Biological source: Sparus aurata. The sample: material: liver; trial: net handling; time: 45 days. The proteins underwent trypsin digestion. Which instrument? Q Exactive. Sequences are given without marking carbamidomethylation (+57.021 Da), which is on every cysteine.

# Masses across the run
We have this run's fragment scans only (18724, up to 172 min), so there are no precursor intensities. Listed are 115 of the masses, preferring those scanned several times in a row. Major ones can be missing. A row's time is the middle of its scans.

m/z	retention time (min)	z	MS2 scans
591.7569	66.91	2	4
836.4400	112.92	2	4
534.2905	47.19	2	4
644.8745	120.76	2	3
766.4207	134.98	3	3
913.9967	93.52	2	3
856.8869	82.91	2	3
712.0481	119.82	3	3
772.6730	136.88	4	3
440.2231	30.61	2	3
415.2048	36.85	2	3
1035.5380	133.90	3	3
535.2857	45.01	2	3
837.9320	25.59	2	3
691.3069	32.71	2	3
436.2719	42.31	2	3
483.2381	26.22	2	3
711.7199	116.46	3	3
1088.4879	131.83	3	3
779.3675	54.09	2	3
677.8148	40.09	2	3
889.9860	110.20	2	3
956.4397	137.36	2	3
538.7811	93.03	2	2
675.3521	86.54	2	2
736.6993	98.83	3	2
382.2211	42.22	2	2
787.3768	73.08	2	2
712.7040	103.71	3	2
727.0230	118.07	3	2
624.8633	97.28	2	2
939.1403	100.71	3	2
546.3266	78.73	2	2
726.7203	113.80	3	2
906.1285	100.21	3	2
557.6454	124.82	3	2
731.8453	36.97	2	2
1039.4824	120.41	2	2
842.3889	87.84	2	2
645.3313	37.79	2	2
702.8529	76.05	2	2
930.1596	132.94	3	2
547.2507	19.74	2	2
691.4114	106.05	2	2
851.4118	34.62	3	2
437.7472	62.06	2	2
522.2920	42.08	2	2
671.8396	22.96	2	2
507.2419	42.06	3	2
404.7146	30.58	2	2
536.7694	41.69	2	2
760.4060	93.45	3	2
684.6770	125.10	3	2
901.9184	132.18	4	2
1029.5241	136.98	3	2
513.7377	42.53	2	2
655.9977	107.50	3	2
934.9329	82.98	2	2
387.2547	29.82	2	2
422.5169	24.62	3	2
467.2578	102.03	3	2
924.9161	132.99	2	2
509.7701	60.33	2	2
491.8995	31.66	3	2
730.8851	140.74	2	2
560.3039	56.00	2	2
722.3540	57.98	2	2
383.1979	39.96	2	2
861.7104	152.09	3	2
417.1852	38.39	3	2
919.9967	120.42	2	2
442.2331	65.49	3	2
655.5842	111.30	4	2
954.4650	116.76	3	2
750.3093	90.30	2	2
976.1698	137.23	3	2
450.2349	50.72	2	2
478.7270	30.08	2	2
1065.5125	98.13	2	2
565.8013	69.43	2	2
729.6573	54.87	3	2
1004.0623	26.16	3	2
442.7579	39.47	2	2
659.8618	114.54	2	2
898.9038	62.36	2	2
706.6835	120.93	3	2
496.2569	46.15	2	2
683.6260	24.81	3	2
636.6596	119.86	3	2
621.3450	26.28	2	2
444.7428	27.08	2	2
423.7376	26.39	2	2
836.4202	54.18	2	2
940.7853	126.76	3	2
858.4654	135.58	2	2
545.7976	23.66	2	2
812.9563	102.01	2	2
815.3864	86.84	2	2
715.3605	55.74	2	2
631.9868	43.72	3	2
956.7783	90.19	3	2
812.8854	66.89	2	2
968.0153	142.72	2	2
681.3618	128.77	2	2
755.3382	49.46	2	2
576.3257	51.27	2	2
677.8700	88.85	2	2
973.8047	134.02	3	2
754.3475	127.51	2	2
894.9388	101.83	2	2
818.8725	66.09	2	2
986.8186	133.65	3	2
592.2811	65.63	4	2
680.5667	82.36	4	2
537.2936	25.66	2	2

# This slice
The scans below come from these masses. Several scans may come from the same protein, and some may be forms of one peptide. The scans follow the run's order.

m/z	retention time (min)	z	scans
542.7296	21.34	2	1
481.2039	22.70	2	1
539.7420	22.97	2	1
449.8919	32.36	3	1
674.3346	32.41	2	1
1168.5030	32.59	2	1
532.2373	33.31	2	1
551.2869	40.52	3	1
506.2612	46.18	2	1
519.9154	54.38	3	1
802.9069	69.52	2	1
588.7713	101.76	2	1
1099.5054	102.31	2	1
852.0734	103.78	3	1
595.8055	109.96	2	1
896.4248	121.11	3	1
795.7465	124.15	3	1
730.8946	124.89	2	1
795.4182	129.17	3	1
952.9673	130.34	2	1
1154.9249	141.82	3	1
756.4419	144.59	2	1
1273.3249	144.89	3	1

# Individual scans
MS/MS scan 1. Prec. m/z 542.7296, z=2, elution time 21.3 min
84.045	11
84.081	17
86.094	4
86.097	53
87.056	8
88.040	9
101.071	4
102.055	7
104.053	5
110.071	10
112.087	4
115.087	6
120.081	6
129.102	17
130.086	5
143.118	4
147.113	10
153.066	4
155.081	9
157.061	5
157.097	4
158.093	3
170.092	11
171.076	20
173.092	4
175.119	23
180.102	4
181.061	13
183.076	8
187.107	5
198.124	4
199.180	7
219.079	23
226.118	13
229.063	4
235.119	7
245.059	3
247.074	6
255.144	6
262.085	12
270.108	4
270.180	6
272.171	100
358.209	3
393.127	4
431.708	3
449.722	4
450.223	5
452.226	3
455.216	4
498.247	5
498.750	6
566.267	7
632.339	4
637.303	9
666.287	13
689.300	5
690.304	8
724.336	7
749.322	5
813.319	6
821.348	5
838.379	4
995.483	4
Marked peaks: Imm-N 87.056, a1+ 88.040, Imm-M 104.053, Imm-R-NH3 112.087, y1-NH3+ 158.093, y1+ 175.119, a2+ 219.079, b2-H2O+ 229.063, b2+ 247.074, y3+ 452.226, y4+ 566.267, y5+ 637.303, y6+ 724.336, y7-NH3+ 821.348, y7+ 838.379
Interpretation: DMNSANYNR
Chance of being right: 0.99
Protein: Microsomal triglyceride transfer protein (MTTP, A0A671WSY9)

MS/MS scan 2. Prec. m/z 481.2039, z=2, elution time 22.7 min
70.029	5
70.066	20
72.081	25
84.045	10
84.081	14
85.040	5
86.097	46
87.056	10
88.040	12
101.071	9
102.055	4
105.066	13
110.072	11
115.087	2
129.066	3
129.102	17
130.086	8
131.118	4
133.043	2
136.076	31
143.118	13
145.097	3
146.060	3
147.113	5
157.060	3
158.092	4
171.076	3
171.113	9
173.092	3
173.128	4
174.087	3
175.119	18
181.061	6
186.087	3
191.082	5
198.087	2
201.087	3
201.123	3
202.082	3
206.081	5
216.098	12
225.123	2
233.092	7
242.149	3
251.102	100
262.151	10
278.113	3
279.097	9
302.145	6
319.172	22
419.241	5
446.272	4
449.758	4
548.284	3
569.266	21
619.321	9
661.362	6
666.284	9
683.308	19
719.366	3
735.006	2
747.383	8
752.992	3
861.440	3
Marked peaks: Imm-N 87.056, a1+ 88.040, Imm-Y 136.076, y1-NH3+ 158.092, internal NS-CO 174.087, y1+ 175.119, internal NS 202.082, a2+ 251.102, y2+ 262.151, internal YN 278.113, b2+ 279.097, y3-NH3+ 302.145, y3+ 319.172, y5+ 569.266, y6-NH3+ 666.284, y6+ 683.308
Interpretation: DYNSYGSR
Chance of being right: 0.98
Protein: Cytoplasmic aconitate hydratase (ACO1, A0A671UBD4)

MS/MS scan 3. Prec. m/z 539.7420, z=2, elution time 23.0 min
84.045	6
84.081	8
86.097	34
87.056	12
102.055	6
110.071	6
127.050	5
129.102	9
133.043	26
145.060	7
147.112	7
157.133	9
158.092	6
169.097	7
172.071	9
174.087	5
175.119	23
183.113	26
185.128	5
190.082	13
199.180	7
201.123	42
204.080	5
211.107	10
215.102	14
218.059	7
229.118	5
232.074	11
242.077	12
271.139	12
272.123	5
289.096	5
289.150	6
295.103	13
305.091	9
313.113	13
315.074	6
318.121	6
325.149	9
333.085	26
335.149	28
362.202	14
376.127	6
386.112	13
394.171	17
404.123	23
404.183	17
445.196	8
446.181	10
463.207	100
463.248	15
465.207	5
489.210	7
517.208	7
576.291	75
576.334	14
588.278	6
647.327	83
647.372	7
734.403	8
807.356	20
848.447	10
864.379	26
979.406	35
Marked peaks: Imm-Q-NH3 84.045, Imm-L/I 86.097, Imm-C(cam) 133.043, internal AI-CO 157.133, y1-NH3+ 158.092, y1+ 175.119, internal AI 185.128, internal CA-CO 204.080, b2+ 215.102, internal GC 218.059, internal CA 232.074, b3+ 272.123, internal QC 289.096, y2-NH3+ 318.121, internal N[Deamidated]GC 333.085, y2+ 335.149, internal N[Deamidated]GCA 404.123, y6++ 404.183, y3-H2O+ 445.196, y3-NH3+ 446.181, y3+ 463.207, y4+ 576.291, y5+ 647.327, y6+ 807.356, y7+ 864.379, y8+ 979.406
Interpretation: VN[Deamidated]GCAIQCR
Chance of being right: 0.99
Protein: Pyruvate carboxylase (PC, A0A671YZ76)

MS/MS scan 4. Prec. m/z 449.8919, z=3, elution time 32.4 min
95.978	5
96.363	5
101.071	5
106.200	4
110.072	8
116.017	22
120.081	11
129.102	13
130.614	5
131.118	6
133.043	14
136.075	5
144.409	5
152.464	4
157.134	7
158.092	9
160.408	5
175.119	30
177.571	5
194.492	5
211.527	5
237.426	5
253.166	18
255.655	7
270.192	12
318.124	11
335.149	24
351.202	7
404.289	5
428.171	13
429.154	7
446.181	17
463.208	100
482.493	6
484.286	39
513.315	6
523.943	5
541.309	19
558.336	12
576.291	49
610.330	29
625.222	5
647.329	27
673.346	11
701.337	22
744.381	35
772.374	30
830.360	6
Against scan 3, this peptide measures about 269.18 Da heavier. The peaks in common include that scan's y1+, y2+, y3+, y4+ and y5+. Shifted by that mass: scan 3's b2+ to 484.286 (b4+ here), b3+ to 541.309 (b5+ here).
Marked peaks: Imm-Q 101.071, Imm-C(cam) 133.043, y1-NH3+ 158.092, y1+ 175.119, b2-NH3+ 253.166, b2+ 270.192, y2-NH3+ 318.124, y2+ 335.149, y3-NH3+ 446.181, y3+ 463.208, b4+ 484.286, a5+ 513.315, b5+ 541.309, y4+ 576.291, y5+ 647.329, a6+ 673.346, b6+ 701.337, a7+ 744.381, b7+ 772.374
Interpretation: IRVN[Deamidated]GCAIQCR
Chance of being right: 0.98
Protein: Pyruvate carboxylase (PC, A0A671YZ76)

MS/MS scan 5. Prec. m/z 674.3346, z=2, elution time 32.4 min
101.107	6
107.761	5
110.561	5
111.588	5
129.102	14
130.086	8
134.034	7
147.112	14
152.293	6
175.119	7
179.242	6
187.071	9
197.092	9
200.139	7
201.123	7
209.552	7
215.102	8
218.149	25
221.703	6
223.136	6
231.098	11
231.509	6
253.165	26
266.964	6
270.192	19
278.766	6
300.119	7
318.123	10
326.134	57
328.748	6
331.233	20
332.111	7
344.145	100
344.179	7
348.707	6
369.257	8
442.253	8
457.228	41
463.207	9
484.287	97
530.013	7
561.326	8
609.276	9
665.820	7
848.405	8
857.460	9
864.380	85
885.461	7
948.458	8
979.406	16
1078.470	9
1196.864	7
Same neutral mass as scan 4, in a different charge state and at about the same time. Recurring here: scan 4's b2+, b4+, y1+ and y3+.
Marked peaks: y1+ 175.119, b2-NH3+ 253.165, b2+ 270.192, y2-NH3+ 318.123, b3+ 369.257, y3+ 463.207, b4+ 484.287, y10-NH3++ 609.276, p-NH3++ 665.820, a8+ 857.460, y7+ 864.380, b8+ 885.461, y8+ 979.406, y9+ 1078.470
Interpretation: IRVN[Deamidated]GCAIQCR
Chance of being right: 0.99
Protein: Pyruvate carboxylase (PC, A0A671YZ76)

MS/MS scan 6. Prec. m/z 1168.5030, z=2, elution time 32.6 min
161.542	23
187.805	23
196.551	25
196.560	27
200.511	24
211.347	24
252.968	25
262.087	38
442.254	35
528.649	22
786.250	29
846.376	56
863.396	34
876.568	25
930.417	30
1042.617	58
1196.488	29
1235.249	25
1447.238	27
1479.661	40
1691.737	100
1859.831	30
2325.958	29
Marked peaks: b2+ 262.087, y17++ 846.376, y8+ 863.396, y19++ 930.417, y15+ 1479.661, y17+ 1691.737, y19+ 1859.831
Interpretation: TCTNPAPDGGGATCLGSSSQNQR
Chance of being right: 0.60
Protein: Complement C8 alpha chain (C8A, A0A671W938), if the peptide is right

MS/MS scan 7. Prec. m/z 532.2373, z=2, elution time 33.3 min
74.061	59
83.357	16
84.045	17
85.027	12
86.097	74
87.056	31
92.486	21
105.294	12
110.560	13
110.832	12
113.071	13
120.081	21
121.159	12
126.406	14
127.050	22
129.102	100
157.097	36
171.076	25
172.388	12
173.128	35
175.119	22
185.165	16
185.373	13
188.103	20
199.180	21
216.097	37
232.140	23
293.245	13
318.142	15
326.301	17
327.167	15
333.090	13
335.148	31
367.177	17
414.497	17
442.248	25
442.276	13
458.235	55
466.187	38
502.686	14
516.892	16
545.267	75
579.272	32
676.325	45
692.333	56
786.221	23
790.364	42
Marked peaks: Imm-T 74.061, Imm-L/I 86.097, y1+ 175.119, internal TGG 216.097, y2+ 335.148, y6++ 367.177, y3+ 466.187, y4+ 579.272, y5+ 676.325, y7+ 790.364
Interpretation: GDTGGPLMCR
Chance of being right: 0.99
Protein: Tryptase-like (LOC115574953, A0A671U7T3)

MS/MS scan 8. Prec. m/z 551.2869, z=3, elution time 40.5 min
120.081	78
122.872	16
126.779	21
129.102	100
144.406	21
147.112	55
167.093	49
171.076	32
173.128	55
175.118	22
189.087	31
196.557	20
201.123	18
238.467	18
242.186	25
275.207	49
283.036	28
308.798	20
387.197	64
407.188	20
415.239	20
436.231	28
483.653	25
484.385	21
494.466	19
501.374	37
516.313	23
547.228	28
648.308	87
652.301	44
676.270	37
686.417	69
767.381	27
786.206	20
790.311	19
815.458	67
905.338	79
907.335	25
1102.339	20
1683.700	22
Marked peaks: Imm-F 120.081, y1-H2O+ 129.102, y1+ 147.112, y2+ 275.207, b3+ 387.197, y4+ 501.374, b4+ 547.228, b5+ 676.270, b6+ 790.311, b7+ 905.338
Interpretation: RTECENDFVLIKK
Chance of being right: 0.99
Protein: Cytoskeletal type II keratin 8 (A0A1S6JYS2)

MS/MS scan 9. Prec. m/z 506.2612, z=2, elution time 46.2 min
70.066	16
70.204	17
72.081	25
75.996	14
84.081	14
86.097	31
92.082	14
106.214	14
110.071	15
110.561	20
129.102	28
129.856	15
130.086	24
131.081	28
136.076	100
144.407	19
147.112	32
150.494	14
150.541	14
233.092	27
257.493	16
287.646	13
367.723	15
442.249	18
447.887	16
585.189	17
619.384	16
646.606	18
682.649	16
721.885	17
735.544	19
Marked peaks: nothing assigned
Interpretation: none found

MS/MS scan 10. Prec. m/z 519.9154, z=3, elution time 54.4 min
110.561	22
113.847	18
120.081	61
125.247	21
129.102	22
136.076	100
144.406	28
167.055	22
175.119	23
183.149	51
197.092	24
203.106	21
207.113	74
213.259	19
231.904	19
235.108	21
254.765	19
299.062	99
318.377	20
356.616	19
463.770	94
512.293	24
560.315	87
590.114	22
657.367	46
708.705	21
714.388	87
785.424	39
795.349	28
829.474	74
Marked peaks: Imm-F 120.081, Imm-Y 136.076, y1+ 175.119, a2+ 207.113, b2+ 235.108, y5+ 560.315, y6+ 657.367, y7+ 714.388, y8+ 785.424
Interpretation: SFSSNSYAGPSINAR
Chance of being right: 0.90
Protein: Cytoskeletal type II keratin 8 (A0A1S6JYS2)

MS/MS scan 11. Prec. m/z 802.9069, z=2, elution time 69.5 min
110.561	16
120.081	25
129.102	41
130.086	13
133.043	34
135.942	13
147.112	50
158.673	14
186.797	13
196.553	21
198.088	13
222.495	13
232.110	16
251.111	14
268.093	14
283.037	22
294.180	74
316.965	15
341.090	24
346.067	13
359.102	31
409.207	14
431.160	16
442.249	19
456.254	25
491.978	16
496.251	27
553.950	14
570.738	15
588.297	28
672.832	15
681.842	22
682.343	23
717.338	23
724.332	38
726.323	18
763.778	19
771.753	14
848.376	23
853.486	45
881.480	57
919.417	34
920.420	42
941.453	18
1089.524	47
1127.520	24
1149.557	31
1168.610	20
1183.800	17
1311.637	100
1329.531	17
Marked peaks: Imm-F 120.081, y1-H2O+ 129.102, y1-NH3+ 130.086, y1+ 147.112, y2+ 294.180, y3+ 409.207, internal PSMD 431.160, b4+ 456.254, y13-H2O++ 672.832, y13++ 681.842, y13++ iso1 682.343, y6+ 724.332, a9+ 853.486, b9+ 881.480, y11+ 1149.557, b13+ 1311.637
Interpretation: IEGRPGASLPSMDFK
Chance of being right: 0.90
Protein: Pyruvate carboxylase (PC, A0A671YZ76)

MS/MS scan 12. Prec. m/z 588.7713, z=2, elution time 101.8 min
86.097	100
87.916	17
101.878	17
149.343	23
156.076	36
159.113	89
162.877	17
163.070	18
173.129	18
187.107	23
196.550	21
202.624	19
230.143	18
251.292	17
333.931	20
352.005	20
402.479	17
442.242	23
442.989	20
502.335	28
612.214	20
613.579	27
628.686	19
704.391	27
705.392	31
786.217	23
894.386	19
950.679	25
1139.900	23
Marked peaks: Imm-L/I 86.097, y1+ 156.076, a2+ 159.113, b2+ 187.107
Interpretation: VSLELFGCDH
Chance of being right: 0.60
Protein: Hemopexin (hpxa, A0A671W147), if the peptide is right

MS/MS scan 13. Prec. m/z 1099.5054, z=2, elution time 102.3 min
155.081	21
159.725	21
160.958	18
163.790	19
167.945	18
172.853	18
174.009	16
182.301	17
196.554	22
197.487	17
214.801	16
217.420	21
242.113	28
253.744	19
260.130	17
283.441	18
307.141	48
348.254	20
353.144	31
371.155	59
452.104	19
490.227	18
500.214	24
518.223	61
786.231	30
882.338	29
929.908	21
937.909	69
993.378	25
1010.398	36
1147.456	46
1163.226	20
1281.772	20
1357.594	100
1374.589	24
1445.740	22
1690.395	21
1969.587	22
Marked peaks: internal PGS 242.113, y2+ 307.141, internal PGSE 371.155, internal PGSEF 518.223, y7+ 882.338, y16++ 937.909, y8-NH3+ 993.378, y8+ 1010.398, y9+ 1147.456, y11+ 1357.594
Interpretation: [Gln->pyro-Glu]-QLVPGSEFPLHQENSNMCK
Chance of being right: 0.90
Protein: Microsomal triglyceride transfer protein (MTTP, A0A671WSY9)

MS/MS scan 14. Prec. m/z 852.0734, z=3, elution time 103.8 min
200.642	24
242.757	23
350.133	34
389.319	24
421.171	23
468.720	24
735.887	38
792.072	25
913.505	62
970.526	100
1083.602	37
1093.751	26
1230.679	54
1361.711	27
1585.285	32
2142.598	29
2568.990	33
Marked peaks: b3+ 350.133, b4+ 421.171, y8+ 913.505, y9+ 970.526, y10+ 1083.602, y11+ 1230.679, y12+ 1361.711
Interpretation: SDFAQACADAGVMFIGPSPETVRK
Chance of being right: 0.90
Protein: Pyruvate carboxylase (PC, A0A671YZ76)

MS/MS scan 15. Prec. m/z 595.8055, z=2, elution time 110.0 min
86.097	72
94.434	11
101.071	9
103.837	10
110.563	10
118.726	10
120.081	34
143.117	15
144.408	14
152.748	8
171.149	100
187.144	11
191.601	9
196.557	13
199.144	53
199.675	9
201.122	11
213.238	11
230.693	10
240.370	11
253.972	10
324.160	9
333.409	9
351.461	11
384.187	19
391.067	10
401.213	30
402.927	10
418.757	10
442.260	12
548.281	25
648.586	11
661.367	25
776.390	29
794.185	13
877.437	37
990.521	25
Marked peaks: Imm-L/I 86.097, y5+ 661.367, y7+ 877.437, y8+ 990.521
Interpretation: EAIESWINTK
Chance of being right: 0.90
Protein: WD repeat, SAM and U-box domain-containing protein 1 (WDSUB1, A0A671XYX0)

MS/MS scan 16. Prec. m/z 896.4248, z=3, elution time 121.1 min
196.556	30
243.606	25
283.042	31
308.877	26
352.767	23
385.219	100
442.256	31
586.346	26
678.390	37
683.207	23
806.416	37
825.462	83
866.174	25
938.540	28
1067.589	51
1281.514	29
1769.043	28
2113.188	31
Marked peaks: b3+ 385.219, b6+ 678.390, b7+ 825.462, b8+ 938.540, b9+ 1067.589, y11+ 1281.514
Interpretation: RLDPPVFIEPLEDCCVDEGADIK
Chance of being right: 0.90
Protein: Myosin, light chain kinase 5 (mylk5, A0A671XSJ6)

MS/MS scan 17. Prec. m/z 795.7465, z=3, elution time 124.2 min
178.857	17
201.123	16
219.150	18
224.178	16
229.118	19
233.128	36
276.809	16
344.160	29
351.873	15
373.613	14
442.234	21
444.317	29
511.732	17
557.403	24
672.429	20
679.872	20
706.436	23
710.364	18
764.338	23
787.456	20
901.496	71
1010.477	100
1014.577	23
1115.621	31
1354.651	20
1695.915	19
Marked peaks: internal DI-CO 201.123, a2+ 219.150, internal DI 229.118, y4+ 444.317, y5+ 557.403, y6+ 672.429, y12-NH3++ 679.872, b6+ 710.364, y7+ 787.456, y8+ 901.496, b8+ 1010.477, y9+ 1014.577, y10+ 1115.621
Interpretation: VFTHPQWNPYTINN[Deamidated]DIALIK
Chance of being right: 0.85
Protein: chymotrypsin (Q4QY74)

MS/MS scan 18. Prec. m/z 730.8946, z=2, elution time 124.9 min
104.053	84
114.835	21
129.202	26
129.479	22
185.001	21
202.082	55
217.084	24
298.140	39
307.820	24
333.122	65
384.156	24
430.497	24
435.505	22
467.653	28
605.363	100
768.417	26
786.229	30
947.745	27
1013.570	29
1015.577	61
Marked peaks: Imm-M 104.053, b2+ 202.082, internal PEA 298.140, b3+ 333.122, y5+ 605.363, y9+ 1015.577
Interpretation: NSMLPEAIPIFTK
Chance of being right: 0.90
Protein: Microsomal triglyceride transfer protein (MTTP, A0A671WSY9)

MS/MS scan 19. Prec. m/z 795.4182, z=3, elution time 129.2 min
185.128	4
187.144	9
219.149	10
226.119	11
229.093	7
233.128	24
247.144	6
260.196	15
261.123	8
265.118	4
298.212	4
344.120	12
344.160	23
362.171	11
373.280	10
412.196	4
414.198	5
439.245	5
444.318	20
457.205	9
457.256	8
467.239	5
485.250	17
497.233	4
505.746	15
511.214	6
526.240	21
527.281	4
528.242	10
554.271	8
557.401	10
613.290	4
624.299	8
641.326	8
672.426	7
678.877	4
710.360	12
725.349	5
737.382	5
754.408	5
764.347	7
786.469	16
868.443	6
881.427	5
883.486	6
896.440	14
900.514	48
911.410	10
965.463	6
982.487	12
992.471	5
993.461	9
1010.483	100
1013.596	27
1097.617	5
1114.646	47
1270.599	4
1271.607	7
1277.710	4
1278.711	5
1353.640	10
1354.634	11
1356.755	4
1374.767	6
Relative to scan 17, the neutral mass is about 0.98 Da lighter. The peaks in common include scan 17's b6+, b8+, y4+, y5+ and y6+. Moved by the same mass: scan 17's y7+ to 786.469, y8+ to 900.514, y9+ to 1013.596, y10+ to 1114.646.
Marked peaks: internal IA 185.128, y3++ 187.144, a2+ 219.149, internal PQ 226.119, internal NN 229.093, internal PY-CO 233.128, b2+ 247.144, y2+ 260.196, internal PY 261.123, internal YT 265.118, internal IAL 298.212, internal NND 344.120, internal PYT-H2O 344.160, internal PYT 362.171, y3+ 373.280, internal PQW 412.196, internal NDIA 414.198, y4+ 444.318, internal INND 457.205, a4+ 457.256, b4-H2O+ 467.239, b4+ 485.250, b8-NH3++ 497.233, b8++ 505.746, internal PQWN 526.240, b9++ 554.271, y5+ 557.401, y6+ 672.426, y12-H2O++ 678.877, b6+ 710.360, y7+ 786.469, a7+ 868.443, y8-NH3+ 883.486, b7+ 896.440, y8+ 900.514, a8+ 982.487, b8-H2O+ 992.471, b8-NH3+ 993.461, b8+ 1010.483, y9+ 1013.596, y10-NH3+ 1097.617, y10+ 1114.646, b10+ 1270.599, y11+ 1277.710, y11+ iso1 1278.711, b11-H2O+ 1353.640, b11-H2O+ iso1 1354.634, y12-H2O+ 1356.755, y12+ 1374.767
Interpretation: VFTHPQWNPYTINNDIALIK
Chance of being right: 0.99
Protein: chymotrypsin (Q4QY74)

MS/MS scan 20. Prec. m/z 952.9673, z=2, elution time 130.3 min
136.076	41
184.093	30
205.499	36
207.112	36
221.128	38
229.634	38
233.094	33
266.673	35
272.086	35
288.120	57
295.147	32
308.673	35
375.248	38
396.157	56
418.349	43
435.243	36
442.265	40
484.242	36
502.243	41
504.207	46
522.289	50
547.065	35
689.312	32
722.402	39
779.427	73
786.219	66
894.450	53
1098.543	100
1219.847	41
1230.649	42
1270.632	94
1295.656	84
Marked peaks: Imm-Y 136.076, a2+ 207.112, internal SEA 288.120, b5-H2O+ 504.207, y4+ 522.289, y6+ 722.402, y7+ 779.427, y8+ 894.450, y10+ 1098.543, y12+ 1270.632
Interpretation: AYSEALTAFGN[Deamidated]GSLFVEK
Chance of being right: 0.90
Protein: Pyruvate carboxylase (PC, A0A671YZ76)

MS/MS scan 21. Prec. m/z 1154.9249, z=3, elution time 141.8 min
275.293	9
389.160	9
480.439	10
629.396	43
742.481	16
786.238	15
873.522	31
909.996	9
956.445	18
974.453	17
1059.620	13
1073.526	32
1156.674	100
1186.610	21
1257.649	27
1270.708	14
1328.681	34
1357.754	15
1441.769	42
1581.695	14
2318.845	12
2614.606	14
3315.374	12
Marked peaks: y7+ 629.396, y8+ 742.481, y9+ 873.522, b9-H2O+ 956.445, b9+ 974.453, y11+ 1059.620, b10+ 1073.526, y12+ 1156.674, b11+ 1186.610, b12+ 1257.649, y13+ 1270.708, b13+ 1328.681, y14+ 1357.754, b14+ 1441.769
Interpretation: EYTLSHGSVVIAAITSCTNTSNPSVMLGAGLLAK
Chance of being right: 0.90
Protein: Cytoplasmic aconitate hydratase (ACO1, A0A671UBD4)

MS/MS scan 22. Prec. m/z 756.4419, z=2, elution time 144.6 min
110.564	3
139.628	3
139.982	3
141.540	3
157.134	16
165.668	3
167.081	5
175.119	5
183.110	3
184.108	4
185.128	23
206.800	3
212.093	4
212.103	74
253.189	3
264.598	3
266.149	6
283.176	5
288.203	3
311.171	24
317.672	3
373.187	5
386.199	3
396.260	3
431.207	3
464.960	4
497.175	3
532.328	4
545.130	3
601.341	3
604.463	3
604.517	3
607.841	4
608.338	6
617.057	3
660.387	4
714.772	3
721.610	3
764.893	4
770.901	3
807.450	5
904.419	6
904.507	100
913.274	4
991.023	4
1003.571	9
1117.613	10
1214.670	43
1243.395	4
Marked peaks: a2+ 157.134, y1+ 175.119, internal PN-CO 184.108, b2+ 185.128, internal PN 212.103, y2+ 288.203, internal PNV 311.171, internal PFQ 373.187, y4+ 532.328, y10++ 607.841, y5+ 660.387, y6+ 807.450, y7+ 904.507, y8+ 1003.571, y9+ 1117.613, y10+ 1214.670
Interpretation: ALIPNVPFQMLLR
Chance of being right: 0.99
Protein: Pyruvate carboxylase (PC, A0A671YZ76)

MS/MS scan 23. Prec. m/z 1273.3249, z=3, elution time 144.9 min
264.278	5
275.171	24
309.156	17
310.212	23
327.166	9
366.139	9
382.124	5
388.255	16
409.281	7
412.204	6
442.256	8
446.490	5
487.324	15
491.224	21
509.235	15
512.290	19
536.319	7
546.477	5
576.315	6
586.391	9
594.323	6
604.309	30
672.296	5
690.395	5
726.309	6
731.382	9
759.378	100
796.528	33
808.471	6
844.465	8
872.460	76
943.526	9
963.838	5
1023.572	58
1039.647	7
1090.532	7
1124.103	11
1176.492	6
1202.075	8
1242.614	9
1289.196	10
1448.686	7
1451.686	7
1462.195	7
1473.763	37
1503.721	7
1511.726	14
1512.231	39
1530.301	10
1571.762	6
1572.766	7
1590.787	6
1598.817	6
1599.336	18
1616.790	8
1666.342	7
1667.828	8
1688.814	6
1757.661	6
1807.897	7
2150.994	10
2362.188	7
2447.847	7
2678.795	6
Marked peaks: y3+ 275.171, internal PQT-H2O 309.156, internal VPL 310.212, internal PQT 327.166, y4+ 388.255, internal VPLV 409.281, y5+ 487.324, b5-H2O+ 491.224, b5+ 509.235, y6+ 586.391, b6-H2O+ 604.309, internal PQTIHL 690.395, a7+ 731.382, b7+ 759.378, y8+ 796.528, a8+ 844.465, b8+ 872.460, y18++ 943.526, y11+ 1039.647, y21++ 1124.103, b12+ 1242.614, b27++ 1462.195, y28++ 1473.763, b28++ 1511.726, b28++ iso1 1512.231, y29++ 1530.301, b15+ 1571.762, b15+ iso1 1572.766, y30++ 1598.817, b30++ 1616.790, b31++ 1666.342
Interpretation: [Gln->pyro-Glu]-QAPQTIHLPTGDTLDVFDAAERYQQSGVPLVVLAGK
Chance of being right: 0.90
Protein: Cytoplasmic aconitate hydratase (ACO1, A0A671UBD4)

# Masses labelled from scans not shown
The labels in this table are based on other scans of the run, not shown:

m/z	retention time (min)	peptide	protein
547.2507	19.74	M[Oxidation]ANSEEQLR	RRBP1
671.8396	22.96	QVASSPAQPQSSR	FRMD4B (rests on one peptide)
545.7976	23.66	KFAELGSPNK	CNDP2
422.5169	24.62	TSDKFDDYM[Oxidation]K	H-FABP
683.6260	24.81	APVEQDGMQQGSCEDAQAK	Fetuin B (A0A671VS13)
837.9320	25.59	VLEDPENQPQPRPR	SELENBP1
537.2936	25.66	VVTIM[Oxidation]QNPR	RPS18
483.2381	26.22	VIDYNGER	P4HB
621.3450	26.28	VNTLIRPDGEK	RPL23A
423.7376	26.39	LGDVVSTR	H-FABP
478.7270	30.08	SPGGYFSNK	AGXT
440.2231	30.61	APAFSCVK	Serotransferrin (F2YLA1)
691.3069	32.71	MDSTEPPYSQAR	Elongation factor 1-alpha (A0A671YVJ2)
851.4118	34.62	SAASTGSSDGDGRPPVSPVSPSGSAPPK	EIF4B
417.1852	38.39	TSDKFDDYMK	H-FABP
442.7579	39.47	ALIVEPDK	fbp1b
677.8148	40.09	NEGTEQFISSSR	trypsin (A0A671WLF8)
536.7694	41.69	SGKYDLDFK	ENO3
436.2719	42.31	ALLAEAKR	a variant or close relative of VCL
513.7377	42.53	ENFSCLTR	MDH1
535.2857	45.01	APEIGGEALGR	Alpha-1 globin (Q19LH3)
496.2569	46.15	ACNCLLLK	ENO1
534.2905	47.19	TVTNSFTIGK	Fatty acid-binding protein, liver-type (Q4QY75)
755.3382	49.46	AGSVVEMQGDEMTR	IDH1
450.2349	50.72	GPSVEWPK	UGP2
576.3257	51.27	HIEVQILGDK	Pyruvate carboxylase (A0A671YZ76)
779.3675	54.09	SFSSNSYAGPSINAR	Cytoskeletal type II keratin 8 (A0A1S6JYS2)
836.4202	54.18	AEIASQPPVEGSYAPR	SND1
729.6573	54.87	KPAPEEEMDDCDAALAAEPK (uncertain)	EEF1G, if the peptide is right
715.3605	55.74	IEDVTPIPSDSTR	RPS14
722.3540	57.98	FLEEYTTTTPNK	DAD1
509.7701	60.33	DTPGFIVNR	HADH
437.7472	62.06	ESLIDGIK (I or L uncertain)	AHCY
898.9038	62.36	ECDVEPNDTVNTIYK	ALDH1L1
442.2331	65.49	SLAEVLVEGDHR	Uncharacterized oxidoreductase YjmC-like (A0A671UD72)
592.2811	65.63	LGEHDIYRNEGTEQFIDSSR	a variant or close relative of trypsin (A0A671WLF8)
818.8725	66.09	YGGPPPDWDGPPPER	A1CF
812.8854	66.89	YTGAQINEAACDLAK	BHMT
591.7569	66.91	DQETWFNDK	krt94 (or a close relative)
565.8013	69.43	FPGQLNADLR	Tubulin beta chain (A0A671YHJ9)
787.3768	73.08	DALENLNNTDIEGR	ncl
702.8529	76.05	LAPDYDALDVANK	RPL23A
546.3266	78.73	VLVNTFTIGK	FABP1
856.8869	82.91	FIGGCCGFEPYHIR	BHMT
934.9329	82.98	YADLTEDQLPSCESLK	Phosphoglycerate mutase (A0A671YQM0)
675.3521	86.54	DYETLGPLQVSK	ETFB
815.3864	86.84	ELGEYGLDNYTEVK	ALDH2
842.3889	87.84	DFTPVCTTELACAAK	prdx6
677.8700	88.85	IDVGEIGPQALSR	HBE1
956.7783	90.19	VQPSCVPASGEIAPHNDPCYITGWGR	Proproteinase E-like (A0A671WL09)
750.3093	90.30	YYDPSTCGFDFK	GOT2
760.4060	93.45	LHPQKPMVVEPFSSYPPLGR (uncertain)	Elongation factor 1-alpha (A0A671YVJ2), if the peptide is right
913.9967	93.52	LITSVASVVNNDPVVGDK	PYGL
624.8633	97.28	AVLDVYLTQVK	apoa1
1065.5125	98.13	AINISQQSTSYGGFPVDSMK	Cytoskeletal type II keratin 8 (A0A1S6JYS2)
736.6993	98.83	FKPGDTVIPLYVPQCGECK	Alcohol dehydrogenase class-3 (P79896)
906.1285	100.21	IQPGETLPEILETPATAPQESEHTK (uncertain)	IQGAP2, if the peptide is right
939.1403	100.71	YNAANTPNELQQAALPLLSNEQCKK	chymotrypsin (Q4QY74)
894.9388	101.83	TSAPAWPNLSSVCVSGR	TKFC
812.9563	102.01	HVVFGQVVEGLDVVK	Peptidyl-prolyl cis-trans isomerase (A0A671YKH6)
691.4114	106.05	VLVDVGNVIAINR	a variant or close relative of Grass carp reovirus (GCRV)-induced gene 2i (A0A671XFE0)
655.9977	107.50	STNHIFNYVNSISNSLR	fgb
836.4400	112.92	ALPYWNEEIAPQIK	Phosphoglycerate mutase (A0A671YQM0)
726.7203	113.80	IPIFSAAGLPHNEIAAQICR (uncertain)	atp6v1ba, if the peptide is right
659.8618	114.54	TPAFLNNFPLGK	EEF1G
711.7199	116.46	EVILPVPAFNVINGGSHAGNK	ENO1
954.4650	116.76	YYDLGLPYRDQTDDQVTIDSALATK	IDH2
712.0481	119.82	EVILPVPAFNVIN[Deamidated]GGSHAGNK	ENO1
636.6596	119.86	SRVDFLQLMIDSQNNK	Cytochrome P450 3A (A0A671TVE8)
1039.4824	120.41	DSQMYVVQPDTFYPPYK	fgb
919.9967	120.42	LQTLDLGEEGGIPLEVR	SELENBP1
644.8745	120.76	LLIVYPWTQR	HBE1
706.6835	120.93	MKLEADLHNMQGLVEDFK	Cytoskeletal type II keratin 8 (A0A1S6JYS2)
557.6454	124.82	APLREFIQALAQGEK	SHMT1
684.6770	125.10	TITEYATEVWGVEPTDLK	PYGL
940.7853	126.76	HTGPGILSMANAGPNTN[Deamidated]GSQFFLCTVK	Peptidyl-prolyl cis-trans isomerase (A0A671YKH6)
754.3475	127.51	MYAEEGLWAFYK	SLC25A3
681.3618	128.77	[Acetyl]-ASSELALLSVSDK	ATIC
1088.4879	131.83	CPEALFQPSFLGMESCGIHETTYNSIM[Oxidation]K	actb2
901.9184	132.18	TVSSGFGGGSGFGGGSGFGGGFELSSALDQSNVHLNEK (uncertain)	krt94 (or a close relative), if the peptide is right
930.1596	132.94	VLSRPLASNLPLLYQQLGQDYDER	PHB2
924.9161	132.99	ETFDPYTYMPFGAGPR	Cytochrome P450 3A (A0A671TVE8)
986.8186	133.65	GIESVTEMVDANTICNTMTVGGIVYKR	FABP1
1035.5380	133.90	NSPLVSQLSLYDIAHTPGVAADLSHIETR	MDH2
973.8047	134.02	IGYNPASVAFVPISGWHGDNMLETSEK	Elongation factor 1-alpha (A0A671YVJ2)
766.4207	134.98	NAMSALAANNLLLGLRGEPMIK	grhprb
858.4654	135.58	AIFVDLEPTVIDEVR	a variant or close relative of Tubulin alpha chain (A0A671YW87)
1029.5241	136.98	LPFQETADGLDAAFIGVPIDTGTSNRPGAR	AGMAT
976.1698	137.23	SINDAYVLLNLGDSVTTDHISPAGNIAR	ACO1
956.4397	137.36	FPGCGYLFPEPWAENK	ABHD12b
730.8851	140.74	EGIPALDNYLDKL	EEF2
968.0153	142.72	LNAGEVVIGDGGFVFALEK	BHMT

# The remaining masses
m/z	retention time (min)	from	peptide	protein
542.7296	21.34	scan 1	DMNSANYNR	MTTP
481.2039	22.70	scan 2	DYNSYGSR	ACO1
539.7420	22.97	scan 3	VN[Deamidated]GCAIQCR	Pyruvate carboxylase (A0A671YZ76)
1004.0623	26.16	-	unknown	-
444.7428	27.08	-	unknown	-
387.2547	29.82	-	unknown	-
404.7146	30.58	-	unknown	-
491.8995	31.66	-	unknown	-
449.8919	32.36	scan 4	IRVN[Deamidated]GCAIQCR	Pyruvate carboxylase (A0A671YZ76)
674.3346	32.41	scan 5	IRVN[Deamidated]GCAIQCR	Pyruvate carboxylase (A0A671YZ76)
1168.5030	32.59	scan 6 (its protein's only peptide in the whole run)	TCTNPAPDGGGATCLGSSSQNQR (uncertain)	C8A, if the peptide is right (rests on one peptide)
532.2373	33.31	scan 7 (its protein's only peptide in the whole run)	GDTGGPLMCR	Tryptase-like (A0A671U7T3) (rests on one peptide)
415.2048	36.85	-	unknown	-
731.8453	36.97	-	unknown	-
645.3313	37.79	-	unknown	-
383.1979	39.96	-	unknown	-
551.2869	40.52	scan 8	RTECENDFVLIKK	Cytoskeletal type II keratin 8 (A0A1S6JYS2)
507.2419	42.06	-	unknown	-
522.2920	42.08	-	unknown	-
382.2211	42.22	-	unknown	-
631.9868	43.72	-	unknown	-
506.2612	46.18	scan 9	unknown	-
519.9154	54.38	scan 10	SFSSNSYAGPSINAR	Cytoskeletal type II keratin 8 (A0A1S6JYS2)
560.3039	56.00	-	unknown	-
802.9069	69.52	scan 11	IEGRPGASLPSMDFK	Pyruvate carboxylase (A0A671YZ76)
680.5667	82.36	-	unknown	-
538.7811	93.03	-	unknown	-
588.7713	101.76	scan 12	VSLELFGCDH (uncertain)	hpxa, if the peptide is right
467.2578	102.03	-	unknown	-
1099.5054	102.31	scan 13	[Gln->pyro-Glu]-QLVPGSEFPLHQENSNMCK	MTTP
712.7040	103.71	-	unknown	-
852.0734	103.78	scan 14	SDFAQACADAGVMFIGPSPETVRK	Pyruvate carboxylase (A0A671YZ76)
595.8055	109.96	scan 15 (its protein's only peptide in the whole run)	EAIESWINTK	WDSUB1 (rests on one peptide)
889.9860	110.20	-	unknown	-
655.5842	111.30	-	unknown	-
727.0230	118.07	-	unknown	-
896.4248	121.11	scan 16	RLDPPVFIEPLEDCCVDEGADIK	mylk5
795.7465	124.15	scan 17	VFTHPQWNPYTINN[Deamidated]DIALIK	chymotrypsin (Q4QY74)
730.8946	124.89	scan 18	NSMLPEAIPIFTK	MTTP
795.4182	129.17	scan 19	VFTHPQWNPYTINNDIALIK	chymotrypsin (Q4QY74)
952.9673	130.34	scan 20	AYSEALTAFGN[Deamidated]GSLFVEK	Pyruvate carboxylase (A0A671YZ76)
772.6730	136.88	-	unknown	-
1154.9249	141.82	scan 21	EYTLSHGSVVIAAITSCTNTSNPSVMLGAGLLAK	ACO1
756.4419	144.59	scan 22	ALIPNVPFQMLLR	Pyruvate carboxylase (A0A671YZ76)
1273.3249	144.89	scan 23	[Gln->pyro-Glu]-QAPQTIHLPTGDTLDVFDAAERYQQSGVPLVVLAGK	ACO1
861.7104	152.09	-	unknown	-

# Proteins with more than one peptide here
- Scans 1, 13 and 18: 3 peptides of Microsomal triglyceride transfer protein (MTTP, A0A671WSY9). These scans cover residues 485-497, 605-613 and 868-886 of its 893 residues.
- Scans 2, 21 and 23: 3 peptides of Cytoplasmic aconitate hydratase (ACO1, A0A671UBD4). These scans cover residues 434-467, 718-725 and 750-785 of its 903 residues.
- Scans 3, 4, 5, 11, 14, 20 and 22: 6 peptides of Pyruvate carboxylase (PC, A0A671YZ76). These scans cover residues 132-155, 227-244, 374-384, 639-651 and 981-995 of its 1186 residues.
- Scans 8 and 10: 2 peptides of Cytoskeletal type II keratin 8 (A0A1S6JYS2). These scans cover residues 19-33 and 216-228 of its 540 residues.